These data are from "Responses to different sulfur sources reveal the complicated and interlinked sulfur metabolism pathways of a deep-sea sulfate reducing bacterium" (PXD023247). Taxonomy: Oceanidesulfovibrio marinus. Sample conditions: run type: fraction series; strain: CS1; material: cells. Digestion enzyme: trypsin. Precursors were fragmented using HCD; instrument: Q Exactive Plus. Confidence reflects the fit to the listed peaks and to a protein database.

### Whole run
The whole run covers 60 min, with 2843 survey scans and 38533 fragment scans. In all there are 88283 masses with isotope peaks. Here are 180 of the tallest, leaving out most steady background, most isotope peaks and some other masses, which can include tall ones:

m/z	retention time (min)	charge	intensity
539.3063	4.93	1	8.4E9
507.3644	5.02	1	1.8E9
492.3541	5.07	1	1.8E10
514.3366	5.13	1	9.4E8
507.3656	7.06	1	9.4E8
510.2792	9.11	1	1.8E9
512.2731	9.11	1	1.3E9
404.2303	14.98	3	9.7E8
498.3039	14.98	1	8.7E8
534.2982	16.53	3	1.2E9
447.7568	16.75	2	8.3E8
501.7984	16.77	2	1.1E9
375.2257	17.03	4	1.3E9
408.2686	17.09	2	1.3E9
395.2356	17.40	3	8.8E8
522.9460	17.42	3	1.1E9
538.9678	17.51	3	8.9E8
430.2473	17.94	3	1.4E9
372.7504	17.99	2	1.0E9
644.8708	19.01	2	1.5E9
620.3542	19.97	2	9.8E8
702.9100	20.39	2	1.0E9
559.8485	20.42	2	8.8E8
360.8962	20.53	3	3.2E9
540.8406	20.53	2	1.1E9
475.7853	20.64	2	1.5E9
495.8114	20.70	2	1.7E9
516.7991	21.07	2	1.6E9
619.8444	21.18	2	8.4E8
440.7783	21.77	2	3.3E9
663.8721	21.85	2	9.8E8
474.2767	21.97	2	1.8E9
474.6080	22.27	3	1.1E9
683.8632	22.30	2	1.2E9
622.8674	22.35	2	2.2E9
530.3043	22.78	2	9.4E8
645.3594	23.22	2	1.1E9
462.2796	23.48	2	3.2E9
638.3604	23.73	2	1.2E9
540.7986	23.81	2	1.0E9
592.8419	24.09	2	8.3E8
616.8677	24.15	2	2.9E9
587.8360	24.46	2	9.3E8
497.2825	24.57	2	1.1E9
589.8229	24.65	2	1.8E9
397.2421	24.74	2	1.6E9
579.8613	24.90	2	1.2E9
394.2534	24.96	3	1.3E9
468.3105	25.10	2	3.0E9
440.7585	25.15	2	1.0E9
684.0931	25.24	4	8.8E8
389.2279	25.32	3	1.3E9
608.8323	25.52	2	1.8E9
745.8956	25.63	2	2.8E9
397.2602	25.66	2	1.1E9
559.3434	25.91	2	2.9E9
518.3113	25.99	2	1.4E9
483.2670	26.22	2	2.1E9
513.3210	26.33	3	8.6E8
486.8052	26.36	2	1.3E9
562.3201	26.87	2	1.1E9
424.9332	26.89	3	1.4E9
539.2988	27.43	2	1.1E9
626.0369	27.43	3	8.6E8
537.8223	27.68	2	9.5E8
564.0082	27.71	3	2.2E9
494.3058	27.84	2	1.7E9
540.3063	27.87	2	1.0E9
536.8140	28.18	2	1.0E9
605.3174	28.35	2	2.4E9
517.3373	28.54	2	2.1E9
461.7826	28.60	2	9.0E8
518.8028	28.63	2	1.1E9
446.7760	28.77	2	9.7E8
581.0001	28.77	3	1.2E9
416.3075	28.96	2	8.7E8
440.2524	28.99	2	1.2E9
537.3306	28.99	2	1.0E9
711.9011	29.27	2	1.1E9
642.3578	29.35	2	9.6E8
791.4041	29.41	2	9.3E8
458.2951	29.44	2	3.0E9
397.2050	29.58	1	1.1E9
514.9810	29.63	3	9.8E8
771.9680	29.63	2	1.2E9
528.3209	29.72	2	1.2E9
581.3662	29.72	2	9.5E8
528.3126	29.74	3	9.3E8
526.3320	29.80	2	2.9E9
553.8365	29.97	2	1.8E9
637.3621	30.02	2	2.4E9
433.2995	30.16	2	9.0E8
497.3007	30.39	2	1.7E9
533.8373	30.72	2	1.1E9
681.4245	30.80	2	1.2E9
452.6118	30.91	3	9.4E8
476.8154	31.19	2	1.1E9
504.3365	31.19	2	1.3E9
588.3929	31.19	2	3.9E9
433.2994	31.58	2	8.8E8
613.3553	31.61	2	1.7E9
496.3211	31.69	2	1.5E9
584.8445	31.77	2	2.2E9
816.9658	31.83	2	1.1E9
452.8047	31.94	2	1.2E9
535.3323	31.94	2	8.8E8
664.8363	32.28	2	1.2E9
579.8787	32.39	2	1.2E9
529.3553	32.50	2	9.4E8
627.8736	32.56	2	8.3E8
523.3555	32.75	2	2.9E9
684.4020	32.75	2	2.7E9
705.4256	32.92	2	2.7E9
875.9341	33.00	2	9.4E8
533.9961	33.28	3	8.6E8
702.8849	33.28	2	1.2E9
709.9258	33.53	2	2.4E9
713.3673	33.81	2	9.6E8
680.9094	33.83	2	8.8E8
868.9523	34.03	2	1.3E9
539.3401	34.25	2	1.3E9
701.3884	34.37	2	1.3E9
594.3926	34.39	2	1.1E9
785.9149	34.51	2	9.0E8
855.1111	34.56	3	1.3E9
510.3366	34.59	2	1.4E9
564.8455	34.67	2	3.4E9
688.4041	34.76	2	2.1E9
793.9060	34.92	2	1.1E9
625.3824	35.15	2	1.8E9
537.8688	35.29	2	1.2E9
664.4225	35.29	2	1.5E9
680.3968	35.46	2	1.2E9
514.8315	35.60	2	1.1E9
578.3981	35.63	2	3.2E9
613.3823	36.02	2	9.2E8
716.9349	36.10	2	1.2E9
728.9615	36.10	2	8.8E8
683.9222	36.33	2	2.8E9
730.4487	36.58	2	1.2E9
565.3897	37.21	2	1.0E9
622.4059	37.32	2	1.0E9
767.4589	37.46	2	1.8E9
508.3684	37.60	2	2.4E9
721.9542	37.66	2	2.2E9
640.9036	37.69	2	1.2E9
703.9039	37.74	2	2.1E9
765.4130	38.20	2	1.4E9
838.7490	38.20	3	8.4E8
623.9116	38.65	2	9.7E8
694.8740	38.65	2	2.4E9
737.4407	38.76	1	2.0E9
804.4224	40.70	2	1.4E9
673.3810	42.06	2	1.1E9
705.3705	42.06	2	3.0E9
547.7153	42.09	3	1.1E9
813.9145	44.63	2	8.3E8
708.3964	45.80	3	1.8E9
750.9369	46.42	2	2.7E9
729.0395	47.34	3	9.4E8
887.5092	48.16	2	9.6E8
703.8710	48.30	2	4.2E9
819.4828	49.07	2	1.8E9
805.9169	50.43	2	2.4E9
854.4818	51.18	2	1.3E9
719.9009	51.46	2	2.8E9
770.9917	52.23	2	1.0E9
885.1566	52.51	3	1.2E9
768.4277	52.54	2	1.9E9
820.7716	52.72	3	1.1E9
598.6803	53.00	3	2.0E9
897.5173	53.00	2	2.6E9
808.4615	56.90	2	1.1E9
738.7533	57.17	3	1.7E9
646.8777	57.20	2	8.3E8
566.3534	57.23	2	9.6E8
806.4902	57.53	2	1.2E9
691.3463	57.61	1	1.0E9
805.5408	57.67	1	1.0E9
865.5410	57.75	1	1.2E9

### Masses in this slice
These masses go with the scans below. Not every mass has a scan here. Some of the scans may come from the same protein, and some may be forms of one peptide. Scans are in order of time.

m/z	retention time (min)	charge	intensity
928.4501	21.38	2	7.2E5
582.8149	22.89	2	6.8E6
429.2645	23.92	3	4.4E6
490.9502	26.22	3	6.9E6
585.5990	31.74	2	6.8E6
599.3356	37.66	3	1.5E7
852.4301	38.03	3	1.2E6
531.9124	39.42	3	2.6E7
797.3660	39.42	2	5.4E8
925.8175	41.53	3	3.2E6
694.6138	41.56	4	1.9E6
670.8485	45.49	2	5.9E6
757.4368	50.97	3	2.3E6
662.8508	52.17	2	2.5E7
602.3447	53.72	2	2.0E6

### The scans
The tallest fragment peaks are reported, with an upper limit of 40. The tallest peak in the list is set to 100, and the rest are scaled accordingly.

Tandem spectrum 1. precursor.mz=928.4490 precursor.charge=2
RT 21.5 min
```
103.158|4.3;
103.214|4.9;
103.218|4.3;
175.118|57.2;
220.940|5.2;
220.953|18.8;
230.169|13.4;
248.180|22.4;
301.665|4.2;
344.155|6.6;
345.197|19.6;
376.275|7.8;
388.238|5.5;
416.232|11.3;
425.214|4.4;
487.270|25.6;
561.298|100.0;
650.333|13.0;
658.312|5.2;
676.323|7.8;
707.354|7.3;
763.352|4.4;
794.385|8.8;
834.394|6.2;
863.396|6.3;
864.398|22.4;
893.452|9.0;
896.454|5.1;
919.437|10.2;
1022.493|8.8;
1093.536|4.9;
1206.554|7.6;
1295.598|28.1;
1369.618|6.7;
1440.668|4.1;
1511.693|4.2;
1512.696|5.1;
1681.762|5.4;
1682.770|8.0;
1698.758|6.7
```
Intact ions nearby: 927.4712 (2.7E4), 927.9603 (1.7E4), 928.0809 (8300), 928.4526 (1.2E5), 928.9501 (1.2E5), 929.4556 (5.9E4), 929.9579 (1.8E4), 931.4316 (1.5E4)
Possible peptides:
1) [TMT6plex]-DAFSGADEAM[Oxidation]DLRGR [0.35]
Fragment ions:
mz,ion
175.118,y1
230.169,intact tag
345.197,b1
388.238,y3
416.232,b2
650.333,b4
707.354,b5
919.437,precursor-H2O 2+
1206.554,y11
1440.668,y13
1511.693,y14
1512.696,y14 13C
1681.762,b14
1682.770,b14 13C

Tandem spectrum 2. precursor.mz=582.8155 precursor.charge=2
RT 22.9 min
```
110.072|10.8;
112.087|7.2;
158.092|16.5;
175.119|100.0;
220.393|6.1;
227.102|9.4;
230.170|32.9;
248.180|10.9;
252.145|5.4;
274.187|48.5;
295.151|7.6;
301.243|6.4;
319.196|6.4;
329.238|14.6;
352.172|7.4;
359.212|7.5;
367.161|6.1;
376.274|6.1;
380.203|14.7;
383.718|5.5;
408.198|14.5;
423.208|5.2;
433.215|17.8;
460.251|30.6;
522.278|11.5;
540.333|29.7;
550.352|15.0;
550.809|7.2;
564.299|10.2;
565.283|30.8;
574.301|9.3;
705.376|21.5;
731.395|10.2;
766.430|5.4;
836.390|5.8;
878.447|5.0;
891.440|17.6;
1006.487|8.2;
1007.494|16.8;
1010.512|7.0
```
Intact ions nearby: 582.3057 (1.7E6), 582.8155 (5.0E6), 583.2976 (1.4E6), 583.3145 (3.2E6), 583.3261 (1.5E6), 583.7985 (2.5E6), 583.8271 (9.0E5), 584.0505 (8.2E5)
Possible peptides:
1) [TMT6plex]-VFNN[Deamidated]GEVR [0.90]
Fragment ions:
mz,ion
112.087,imm R-NH3
158.092,y1-NH3
175.119,y1
230.170,intact tag
274.187,y2
301.243,a1
329.238,b1
460.251,y4
574.301,precursor-NH3 2+
705.376,b4
836.390,y7
891.440,b6

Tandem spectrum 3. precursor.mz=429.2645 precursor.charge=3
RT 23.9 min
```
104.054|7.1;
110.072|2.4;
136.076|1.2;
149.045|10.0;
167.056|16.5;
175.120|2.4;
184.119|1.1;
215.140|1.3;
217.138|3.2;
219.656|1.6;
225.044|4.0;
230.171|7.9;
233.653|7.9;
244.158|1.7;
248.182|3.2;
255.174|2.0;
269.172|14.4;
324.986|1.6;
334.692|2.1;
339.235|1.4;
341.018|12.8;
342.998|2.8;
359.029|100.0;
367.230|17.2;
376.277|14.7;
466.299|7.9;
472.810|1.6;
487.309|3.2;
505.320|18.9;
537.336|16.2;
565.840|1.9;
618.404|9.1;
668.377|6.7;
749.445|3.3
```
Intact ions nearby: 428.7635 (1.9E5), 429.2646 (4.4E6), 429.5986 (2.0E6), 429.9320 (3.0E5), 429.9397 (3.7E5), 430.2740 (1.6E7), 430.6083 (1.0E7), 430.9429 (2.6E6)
Possible peptides:
1) [TMT6plex]-HVAMLEK[TMT6plex] [0.90]
Fragment ions:
mz,ion
104.054,imm M
110.072,imm H
184.119,b1 2+
230.171,intact tag
233.653,b2 2+
244.158,y2-H2O 2+
269.172,b3 2+
334.692,b4 2+
339.235,a1
367.230,b1
376.277,y1
466.299,b2
487.309,y2-H2O
505.320,y2
537.336,b3
618.404,y3
668.377,b4
749.445,y4

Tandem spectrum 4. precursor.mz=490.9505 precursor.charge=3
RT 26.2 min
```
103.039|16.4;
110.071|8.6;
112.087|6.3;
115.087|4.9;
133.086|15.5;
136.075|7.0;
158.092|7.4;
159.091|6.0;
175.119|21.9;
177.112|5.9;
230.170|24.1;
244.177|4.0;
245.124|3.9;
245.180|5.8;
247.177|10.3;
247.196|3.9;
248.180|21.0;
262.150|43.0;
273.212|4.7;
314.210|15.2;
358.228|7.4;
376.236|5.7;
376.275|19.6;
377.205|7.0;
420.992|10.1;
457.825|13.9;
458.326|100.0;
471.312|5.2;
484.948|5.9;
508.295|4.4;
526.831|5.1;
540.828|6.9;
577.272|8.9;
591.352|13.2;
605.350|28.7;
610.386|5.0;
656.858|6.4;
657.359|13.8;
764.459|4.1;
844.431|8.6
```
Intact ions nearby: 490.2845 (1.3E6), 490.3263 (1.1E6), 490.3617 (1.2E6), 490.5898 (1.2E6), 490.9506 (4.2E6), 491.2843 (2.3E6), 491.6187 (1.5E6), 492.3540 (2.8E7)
Possible peptides:
1) [TMT6plex]-QLRPGIWESR [0.99]
Fragment ions:
mz,ion
112.087,imm R-NH3
158.092,y1-NH3
159.091,imm W
175.119,y1
230.170,intact tag
245.124,y2-NH3
262.150,y2
314.210,b3 2+
358.228,b1
471.312,b2
484.948,precursor-H2O 3+
540.828,b7 2+
577.272,y4
605.350,b8 2+
610.386,b3-NH3
764.459,b5-NH3
844.431,y7

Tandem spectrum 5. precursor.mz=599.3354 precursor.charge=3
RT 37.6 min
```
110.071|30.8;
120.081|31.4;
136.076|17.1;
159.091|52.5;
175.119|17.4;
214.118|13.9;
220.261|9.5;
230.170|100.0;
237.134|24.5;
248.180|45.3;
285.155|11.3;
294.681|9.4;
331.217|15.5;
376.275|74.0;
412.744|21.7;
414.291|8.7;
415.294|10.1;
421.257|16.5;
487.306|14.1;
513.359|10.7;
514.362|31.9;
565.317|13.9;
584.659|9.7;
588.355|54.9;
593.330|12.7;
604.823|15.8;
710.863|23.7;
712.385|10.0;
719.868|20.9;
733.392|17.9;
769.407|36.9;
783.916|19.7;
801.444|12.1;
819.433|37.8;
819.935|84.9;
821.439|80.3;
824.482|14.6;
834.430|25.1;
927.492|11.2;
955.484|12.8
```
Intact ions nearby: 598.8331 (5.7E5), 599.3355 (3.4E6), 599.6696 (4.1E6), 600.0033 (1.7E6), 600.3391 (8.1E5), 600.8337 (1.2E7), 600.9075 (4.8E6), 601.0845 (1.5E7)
Possible peptides:
1) [TMT6plex]-TYAFGWPRPDK[TMT6plex] [0.99]
Fragment ions:
mz,ion
120.081,imm F
136.076,imm Y
159.091,imm W
230.170,intact tag
294.681,y3 2+
331.217,b1
376.275,y1
412.744,y5-NH3 2+
421.257,y5 2+
565.317,b3
588.355,y3
593.330,precursor-H2O 3+
604.823,b8 2+
710.863,b10 2+
712.385,b4
733.392,y10 2+
769.407,b5
824.482,y5-NH3
927.492,a6
955.484,b6

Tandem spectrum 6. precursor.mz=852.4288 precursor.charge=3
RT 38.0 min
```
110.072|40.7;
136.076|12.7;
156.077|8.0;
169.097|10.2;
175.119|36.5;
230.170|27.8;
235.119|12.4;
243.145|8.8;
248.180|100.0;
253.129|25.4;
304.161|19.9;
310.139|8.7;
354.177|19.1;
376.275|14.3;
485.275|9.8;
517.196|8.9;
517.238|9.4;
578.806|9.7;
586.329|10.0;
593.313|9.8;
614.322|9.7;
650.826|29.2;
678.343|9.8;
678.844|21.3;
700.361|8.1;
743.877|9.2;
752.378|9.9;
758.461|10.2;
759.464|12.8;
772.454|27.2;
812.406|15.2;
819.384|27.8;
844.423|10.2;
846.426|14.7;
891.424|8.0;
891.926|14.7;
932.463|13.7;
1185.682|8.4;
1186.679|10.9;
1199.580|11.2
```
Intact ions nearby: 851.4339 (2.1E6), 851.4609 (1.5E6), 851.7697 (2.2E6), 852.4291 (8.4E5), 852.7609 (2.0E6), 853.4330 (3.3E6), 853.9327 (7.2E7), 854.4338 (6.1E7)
Possible peptides:
1) [TMT6plex]-LFPEN[Deamidated]TSHAEFYDPNNAK[TMT6plex] as its M+2 isotope [0.40]
Fragment ions:
mz,ion
110.072,imm H
136.076,imm Y
376.275,y1
578.806,b8 2+
614.322,b9 2+
678.844,b10 2+
743.877,b11-NH3 2+
752.378,b11 2+
772.454,y5
891.424,b13 2+
891.926,b13 2+ 13C

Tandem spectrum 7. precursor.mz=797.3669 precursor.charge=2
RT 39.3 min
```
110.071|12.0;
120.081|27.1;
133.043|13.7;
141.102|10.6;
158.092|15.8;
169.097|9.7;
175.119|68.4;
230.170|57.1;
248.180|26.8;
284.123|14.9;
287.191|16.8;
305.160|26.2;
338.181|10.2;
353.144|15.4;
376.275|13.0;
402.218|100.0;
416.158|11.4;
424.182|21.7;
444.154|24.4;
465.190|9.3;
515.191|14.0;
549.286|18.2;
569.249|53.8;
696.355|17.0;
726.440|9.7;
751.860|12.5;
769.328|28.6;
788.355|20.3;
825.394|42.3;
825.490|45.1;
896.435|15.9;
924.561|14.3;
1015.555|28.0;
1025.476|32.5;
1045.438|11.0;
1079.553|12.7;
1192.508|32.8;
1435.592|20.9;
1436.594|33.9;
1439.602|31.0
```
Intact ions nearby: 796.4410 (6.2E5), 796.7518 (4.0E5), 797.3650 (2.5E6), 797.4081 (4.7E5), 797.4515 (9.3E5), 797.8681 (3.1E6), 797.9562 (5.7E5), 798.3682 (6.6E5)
Possible peptides:
1) [TMT6plex]-GDFFEAESC[Carbamidomethyl]FR [0.99]
Fragment ions:
mz,ion
120.081,imm F
133.043,imm C(cam)
158.092,y1-NH3
175.119,y1
230.170,intact tag
287.191,b1
305.160,y2-NH3
402.218,b2
465.190,y3-NH3
549.286,b3
569.249,y4
696.355,b4
769.328,y6
788.355,precursor-H2O 2+
825.394,b5
896.435,b6
1025.476,b7
1045.438,y8
1192.508,y9

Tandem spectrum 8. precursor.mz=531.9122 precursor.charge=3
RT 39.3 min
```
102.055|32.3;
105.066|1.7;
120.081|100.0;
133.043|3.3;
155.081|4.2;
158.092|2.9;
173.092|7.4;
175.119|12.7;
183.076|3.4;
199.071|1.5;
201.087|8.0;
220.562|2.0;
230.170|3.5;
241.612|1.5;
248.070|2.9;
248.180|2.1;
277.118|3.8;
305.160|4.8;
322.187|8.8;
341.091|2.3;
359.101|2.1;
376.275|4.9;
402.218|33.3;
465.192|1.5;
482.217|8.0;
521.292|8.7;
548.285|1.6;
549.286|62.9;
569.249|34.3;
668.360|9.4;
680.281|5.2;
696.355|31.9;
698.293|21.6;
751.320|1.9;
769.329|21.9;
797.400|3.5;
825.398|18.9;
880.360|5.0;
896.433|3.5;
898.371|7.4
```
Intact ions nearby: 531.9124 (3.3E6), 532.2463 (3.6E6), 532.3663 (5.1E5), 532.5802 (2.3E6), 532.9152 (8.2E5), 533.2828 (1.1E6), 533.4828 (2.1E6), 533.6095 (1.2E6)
Same neutral mass as scan 7, at another charge and at about the same time. Shared peaks include scan 7's b2, b3, b4, b5, b6, y1, y4 and y6.
Possible peptides:
1) [TMT6plex]-GDFFEAESC[Carbamidomethyl]FR [0.99]
Fragment ions:
mz,ion
102.055,imm E
120.081,imm F
133.043,imm C(cam)
158.092,y1-NH3
173.092,int. EA-CO
175.119,y1
183.076,int. EA-H2O
201.087,int. EA
230.170,intact tag
241.612,y3 2+
248.070,int. SC[Carbamidomethyl]
277.118,int. FE
305.160,y2-NH3
322.187,y2
402.218,b2
465.192,y3-NH3
482.217,y3
521.292,a3
549.286,b3
569.249,y4
668.360,a4
680.281,y5-H2O
696.355,b4
698.293,y5
751.320,y6-H2O
769.329,y6
797.400,a5
825.398,b5
880.360,y7-H2O
896.433,b6
898.371,y7

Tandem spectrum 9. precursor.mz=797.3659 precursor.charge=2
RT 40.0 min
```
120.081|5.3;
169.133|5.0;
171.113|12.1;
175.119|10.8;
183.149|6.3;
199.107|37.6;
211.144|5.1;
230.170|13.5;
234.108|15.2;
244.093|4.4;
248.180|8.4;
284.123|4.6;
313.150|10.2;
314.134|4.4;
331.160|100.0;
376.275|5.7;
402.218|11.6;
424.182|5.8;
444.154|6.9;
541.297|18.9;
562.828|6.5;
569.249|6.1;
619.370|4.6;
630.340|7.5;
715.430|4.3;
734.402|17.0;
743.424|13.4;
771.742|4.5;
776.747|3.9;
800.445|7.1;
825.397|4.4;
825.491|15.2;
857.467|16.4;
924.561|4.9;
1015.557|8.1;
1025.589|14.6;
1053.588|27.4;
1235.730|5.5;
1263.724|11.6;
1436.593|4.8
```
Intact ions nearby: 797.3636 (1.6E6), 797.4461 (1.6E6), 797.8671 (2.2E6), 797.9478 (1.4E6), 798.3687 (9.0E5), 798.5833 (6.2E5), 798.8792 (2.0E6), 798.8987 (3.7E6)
Same precursor as scan 7. Shared peaks include scan 7's b2, b5, y1 and y4.
Possible peptides:
1) [TMT6plex]-GDFFEAESC[Carbamidomethyl]FR [0.90]
Fragment ions:
mz,ion
120.081,imm F
175.119,y1
230.170,intact tag
402.218,b2
569.249,y4
825.397,b5

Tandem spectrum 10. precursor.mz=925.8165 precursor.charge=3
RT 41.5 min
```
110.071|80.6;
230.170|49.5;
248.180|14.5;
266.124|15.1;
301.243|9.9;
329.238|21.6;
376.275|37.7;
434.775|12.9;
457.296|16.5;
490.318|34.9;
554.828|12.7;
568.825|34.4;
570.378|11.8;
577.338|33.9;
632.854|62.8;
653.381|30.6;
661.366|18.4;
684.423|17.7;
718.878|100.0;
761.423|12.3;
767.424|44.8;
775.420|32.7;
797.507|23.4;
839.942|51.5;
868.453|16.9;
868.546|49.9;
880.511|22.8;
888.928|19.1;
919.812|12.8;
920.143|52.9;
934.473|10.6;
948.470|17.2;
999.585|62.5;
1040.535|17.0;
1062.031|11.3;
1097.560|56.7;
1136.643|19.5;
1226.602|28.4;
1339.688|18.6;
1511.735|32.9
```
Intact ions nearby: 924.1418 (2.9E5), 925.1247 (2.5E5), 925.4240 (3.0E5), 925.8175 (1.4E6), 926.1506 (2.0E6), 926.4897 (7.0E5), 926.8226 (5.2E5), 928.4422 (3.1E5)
Possible peptides:
1) [TMT6plex]-VQLGGIAMHQGDLEGC[Carbamidomethyl]LNYNK[TMT6plex] [0.99]
Fragment ions:
mz,ion
110.071,imm H
230.170,intact tag
266.124,int. HQ
301.243,a1
329.238,b1
376.275,y1
457.296,b2
490.318,y2
568.825,b9 2+
570.378,b3
632.854,b10 2+
653.381,y3
661.366,b11 2+
684.423,b5
718.878,b12 2+
767.424,y4
775.420,b13 2+
797.507,b6
839.942,b14 2+
868.453,b15 2+
868.546,b7
880.511,y5
888.928,y13 2+
919.812,precursor-H2O 3+
920.143,precursor-NH3 3+
948.470,b16 2+
999.585,b8
1040.535,y6
1062.031,b18 2+
1097.560,y7
1136.643,b9
1226.602,y8
1339.688,y9
1511.735,y11

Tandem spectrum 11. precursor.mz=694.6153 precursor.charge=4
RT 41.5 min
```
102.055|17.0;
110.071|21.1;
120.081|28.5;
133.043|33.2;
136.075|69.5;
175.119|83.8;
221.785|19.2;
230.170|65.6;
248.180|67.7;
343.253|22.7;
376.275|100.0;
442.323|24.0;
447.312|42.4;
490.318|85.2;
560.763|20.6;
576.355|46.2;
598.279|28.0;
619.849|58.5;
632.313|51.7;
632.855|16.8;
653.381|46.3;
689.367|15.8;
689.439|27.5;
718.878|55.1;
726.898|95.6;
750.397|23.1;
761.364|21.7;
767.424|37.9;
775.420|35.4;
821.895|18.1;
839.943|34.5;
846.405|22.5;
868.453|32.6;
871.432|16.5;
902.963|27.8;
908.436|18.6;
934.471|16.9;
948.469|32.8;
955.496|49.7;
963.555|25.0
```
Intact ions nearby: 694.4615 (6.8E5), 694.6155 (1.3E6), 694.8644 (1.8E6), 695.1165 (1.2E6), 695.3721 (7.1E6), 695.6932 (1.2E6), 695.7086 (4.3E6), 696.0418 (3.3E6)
The same neutral mass as scan 10, at another charge and at about the same time. Recurring here: scan 10's b13 2+, b14 2+, b15 2+, b16 2+, y1, y2, y3 and y4.
Possible peptides:
1) [TMT6plex]-VQLGGIAMHQGDLEGC[Carbamidomethyl]LNYNK[TMT6plex] [0.98]
Fragment ions:
mz,ion
102.055,imm E
110.071,imm H
133.043,imm C(cam)
136.075,imm Y
230.170,intact tag
376.275,y1
490.318,y2
632.855,b10 2+
653.381,y3
718.878,b12 2+
750.397,y4-NH3
767.424,y4
775.420,b13 2+
839.943,b14 2+
868.453,b15 2+
948.469,b16 2+

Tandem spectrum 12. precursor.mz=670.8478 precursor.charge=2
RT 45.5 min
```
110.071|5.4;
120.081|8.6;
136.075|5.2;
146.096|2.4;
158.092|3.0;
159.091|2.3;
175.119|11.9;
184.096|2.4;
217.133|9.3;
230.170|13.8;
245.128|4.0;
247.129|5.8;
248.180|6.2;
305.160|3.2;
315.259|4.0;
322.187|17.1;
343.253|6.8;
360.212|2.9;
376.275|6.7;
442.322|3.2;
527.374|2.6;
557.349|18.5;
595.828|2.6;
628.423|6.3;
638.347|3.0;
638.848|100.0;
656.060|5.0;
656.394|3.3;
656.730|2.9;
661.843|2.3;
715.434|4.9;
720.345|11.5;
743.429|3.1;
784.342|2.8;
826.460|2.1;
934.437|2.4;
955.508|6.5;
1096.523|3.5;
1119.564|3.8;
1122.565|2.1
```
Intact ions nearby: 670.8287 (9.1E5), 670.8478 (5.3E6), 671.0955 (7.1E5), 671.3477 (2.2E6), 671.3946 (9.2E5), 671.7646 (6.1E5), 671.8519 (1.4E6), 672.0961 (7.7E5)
Possible peptides:
1) [TMT6plex]-LVDWM[Oxidation]EFR [0.99]
Fragment ions:
mz,ion
120.081,imm F
158.092,y1-NH3
159.091,imm W
175.119,y1
230.170,intact tag
305.160,y2-NH3
315.259,a1
322.187,y2
343.253,b1
442.322,b2
557.349,b3
638.848,precursor-CH4SO 2+
661.843,precursor-H2O 2+
715.434,a4
720.345,y5-CH4SO
743.429,b4
784.342,y5
826.460,b5-CH4SO
934.437,y7-CH4SO
955.508,b6-CH4SO

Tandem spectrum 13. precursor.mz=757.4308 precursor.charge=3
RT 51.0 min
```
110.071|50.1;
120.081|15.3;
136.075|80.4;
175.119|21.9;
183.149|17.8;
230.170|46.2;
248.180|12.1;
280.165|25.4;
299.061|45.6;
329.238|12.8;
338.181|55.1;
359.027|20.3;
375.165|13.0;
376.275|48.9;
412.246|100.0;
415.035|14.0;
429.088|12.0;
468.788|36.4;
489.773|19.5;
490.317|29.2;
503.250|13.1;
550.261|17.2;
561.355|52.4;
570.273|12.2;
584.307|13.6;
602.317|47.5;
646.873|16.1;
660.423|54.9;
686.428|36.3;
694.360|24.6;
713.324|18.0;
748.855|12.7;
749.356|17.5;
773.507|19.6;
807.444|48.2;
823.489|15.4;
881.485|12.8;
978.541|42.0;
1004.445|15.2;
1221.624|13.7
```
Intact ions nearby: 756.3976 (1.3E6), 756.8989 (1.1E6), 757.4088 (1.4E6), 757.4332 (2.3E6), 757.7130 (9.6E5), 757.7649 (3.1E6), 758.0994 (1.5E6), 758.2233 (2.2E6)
Possible peptides:
1) [TMT6plex]-IITEHLLNEPPYYGLLR [0.90]
Fragment ions:
mz,ion
110.071,imm H
136.075,imm Y
175.119,y1
230.170,intact tag
412.246,b5 2+
468.788,b6 2+
489.773,y8 2+
646.873,b9 2+
686.428,b4
823.489,b5
881.485,y7
978.541,y8
1221.624,y10
Looks chimeric with: [TMT6plex]-ETFSLPLSYYQYPDYR/3 at m/z 757.71, with y2 338.181, y4 550.261, b4 694.360, y5 713.324, b5 807.444, y7 1004.445

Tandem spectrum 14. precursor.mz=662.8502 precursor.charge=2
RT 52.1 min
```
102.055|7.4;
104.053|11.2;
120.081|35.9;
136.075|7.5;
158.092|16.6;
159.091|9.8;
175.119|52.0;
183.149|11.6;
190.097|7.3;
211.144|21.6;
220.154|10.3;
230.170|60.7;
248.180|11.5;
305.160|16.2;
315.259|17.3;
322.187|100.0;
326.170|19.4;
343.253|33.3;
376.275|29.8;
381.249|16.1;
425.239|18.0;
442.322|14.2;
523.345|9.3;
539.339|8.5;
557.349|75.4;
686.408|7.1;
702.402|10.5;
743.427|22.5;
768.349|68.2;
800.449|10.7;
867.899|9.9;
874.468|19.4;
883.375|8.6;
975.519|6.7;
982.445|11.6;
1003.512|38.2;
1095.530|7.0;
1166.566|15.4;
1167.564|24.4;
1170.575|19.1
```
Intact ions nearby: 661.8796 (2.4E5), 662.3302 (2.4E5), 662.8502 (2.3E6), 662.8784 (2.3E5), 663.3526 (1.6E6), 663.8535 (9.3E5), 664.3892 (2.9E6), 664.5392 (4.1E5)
Compared with scan 12, this peptide measures about 16.00 Da lighter. The peaks in common include that scan's b1, b2, b3, b4, y1 and y2. Shifted by that mass: scan 12's y5 to 768.349.
Possible peptides:
1) [TMT6plex]-LVDWMEFR [0.99]
Fragment ions:
mz,ion
102.055,imm E
104.053,imm M
120.081,imm F
158.092,y1-NH3
159.091,imm W
175.119,y1
230.170,intact tag
305.160,y2-NH3
315.259,a1
322.187,y2
343.253,b1
442.322,b2
539.339,b3-H2O
557.349,b3
743.427,b4
768.349,y5
874.468,b5
883.375,y6
975.519,a6
982.445,y7
1003.512,b6

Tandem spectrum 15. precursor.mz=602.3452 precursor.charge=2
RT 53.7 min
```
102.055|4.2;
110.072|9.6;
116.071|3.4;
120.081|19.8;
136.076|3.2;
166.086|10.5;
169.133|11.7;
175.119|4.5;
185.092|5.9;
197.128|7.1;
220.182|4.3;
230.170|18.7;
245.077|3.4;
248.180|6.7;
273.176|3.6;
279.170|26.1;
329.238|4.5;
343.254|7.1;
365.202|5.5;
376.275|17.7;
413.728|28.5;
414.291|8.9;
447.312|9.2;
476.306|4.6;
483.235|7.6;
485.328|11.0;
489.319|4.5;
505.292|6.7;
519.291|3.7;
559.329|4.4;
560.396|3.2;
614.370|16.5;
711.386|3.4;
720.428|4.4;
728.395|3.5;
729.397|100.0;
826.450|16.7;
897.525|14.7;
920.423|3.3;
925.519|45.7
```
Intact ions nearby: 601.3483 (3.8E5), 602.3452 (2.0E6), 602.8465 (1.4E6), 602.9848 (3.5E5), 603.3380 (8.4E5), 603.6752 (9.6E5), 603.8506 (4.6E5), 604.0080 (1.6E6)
Possible peptides:
1) [TMT6plex]-LAAEDPVIF [0.99]
Fragment ions:
mz,ion
102.055,imm E
120.081,imm F
166.086,y1
169.133,int. PV-CO
197.128,int. PV
230.170,intact tag
245.077,int. ED
279.170,y2
343.254,b1
414.291,b2
485.328,b3
614.370,b4
711.386,b5-H2O
729.397,b5
826.450,b6
897.525,a7
925.519,b7

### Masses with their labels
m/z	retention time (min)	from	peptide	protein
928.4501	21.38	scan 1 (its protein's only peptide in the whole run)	[TMT6plex]-DAFSGADEAM[Oxidation]DLRGR (only a guess)	Uncharacterized protein (A0A6P1ZIM7), if the peptide is right (rests on one peptide)
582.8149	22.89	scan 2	[TMT6plex]-VFNN[Deamidated]GEVR	6-phosphofructokinase (A0A6P1ZFA1)
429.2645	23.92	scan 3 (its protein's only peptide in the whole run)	[TMT6plex]-HVAMLEK[TMT6plex]	ispG (rests on one peptide)
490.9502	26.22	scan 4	[TMT6plex]-QLRPGIWESR	6-phosphofructokinase (A0A6P1ZFA1)
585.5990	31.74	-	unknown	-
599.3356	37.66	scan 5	[TMT6plex]-TYAFGWPRPDK[TMT6plex]	Uncharacterized protein (A0ABX6NHV0)
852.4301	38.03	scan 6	[TMT6plex]-LFPEN[Deamidated]TSHAEFYDPNNAK[TMT6plex] as its M+2 isotope (only a guess)	6-phosphofructokinase (A0A6P1ZFA1), if the peptide is right
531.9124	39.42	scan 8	[TMT6plex]-GDFFEAESC[Carbamidomethyl]FR	Tetratricopeptide repeat protein (A0A6P1ZFD9)
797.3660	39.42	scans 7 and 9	[TMT6plex]-GDFFEAESC[Carbamidomethyl]FR	Tetratricopeptide repeat protein (A0A6P1ZFD9)
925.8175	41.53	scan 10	[TMT6plex]-VQLGGIAMHQGDLEGC[Carbamidomethyl]LNYNK[TMT6plex]	Tetratricopeptide repeat protein (A0A6P1ZFD9)
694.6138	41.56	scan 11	[TMT6plex]-VQLGGIAMHQGDLEGC[Carbamidomethyl]LNYNK[TMT6plex]	Tetratricopeptide repeat protein (A0A6P1ZFD9)
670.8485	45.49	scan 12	[TMT6plex]-LVDWM[Oxidation]EFR	Uncharacterized protein (A0ABX6NHV0)
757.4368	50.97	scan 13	[TMT6plex]-IITEHLLNEPPYYGLLR	6-phosphofructokinase (A0A6P1ZFA1)
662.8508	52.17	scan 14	[TMT6plex]-LVDWMEFR	Uncharacterized protein (A0ABX6NHV0)
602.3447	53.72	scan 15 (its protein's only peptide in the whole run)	[TMT6plex]-LAAEDPVIF	Uncharacterized protein (A0A6P1ZMY7) (rests on one peptide)

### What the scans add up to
- Scans 2, 4 and 13: 3 peptides of 6-phosphofructokinase (DQK91_11620, A0A6P1ZFA1). These scans cover residues 45-52, 206-222 and 326-335 of its 425 residues. Scan 6 may belong here too.
- Scans 5, 12 and 14: 2 peptides of Uncharacterized protein (E8L03_15310, A0ABX6NHV0). These scans cover residues 14-21 and 165-175 of its 355 residues.
- Scans 7, 8, 9, 10 and 11: 2 peptides of Tetratricopeptide repeat protein (DQK91_19610, A0A6P1ZFD9). These scans cover residues 40-50 and 64-84 of its 207 residues.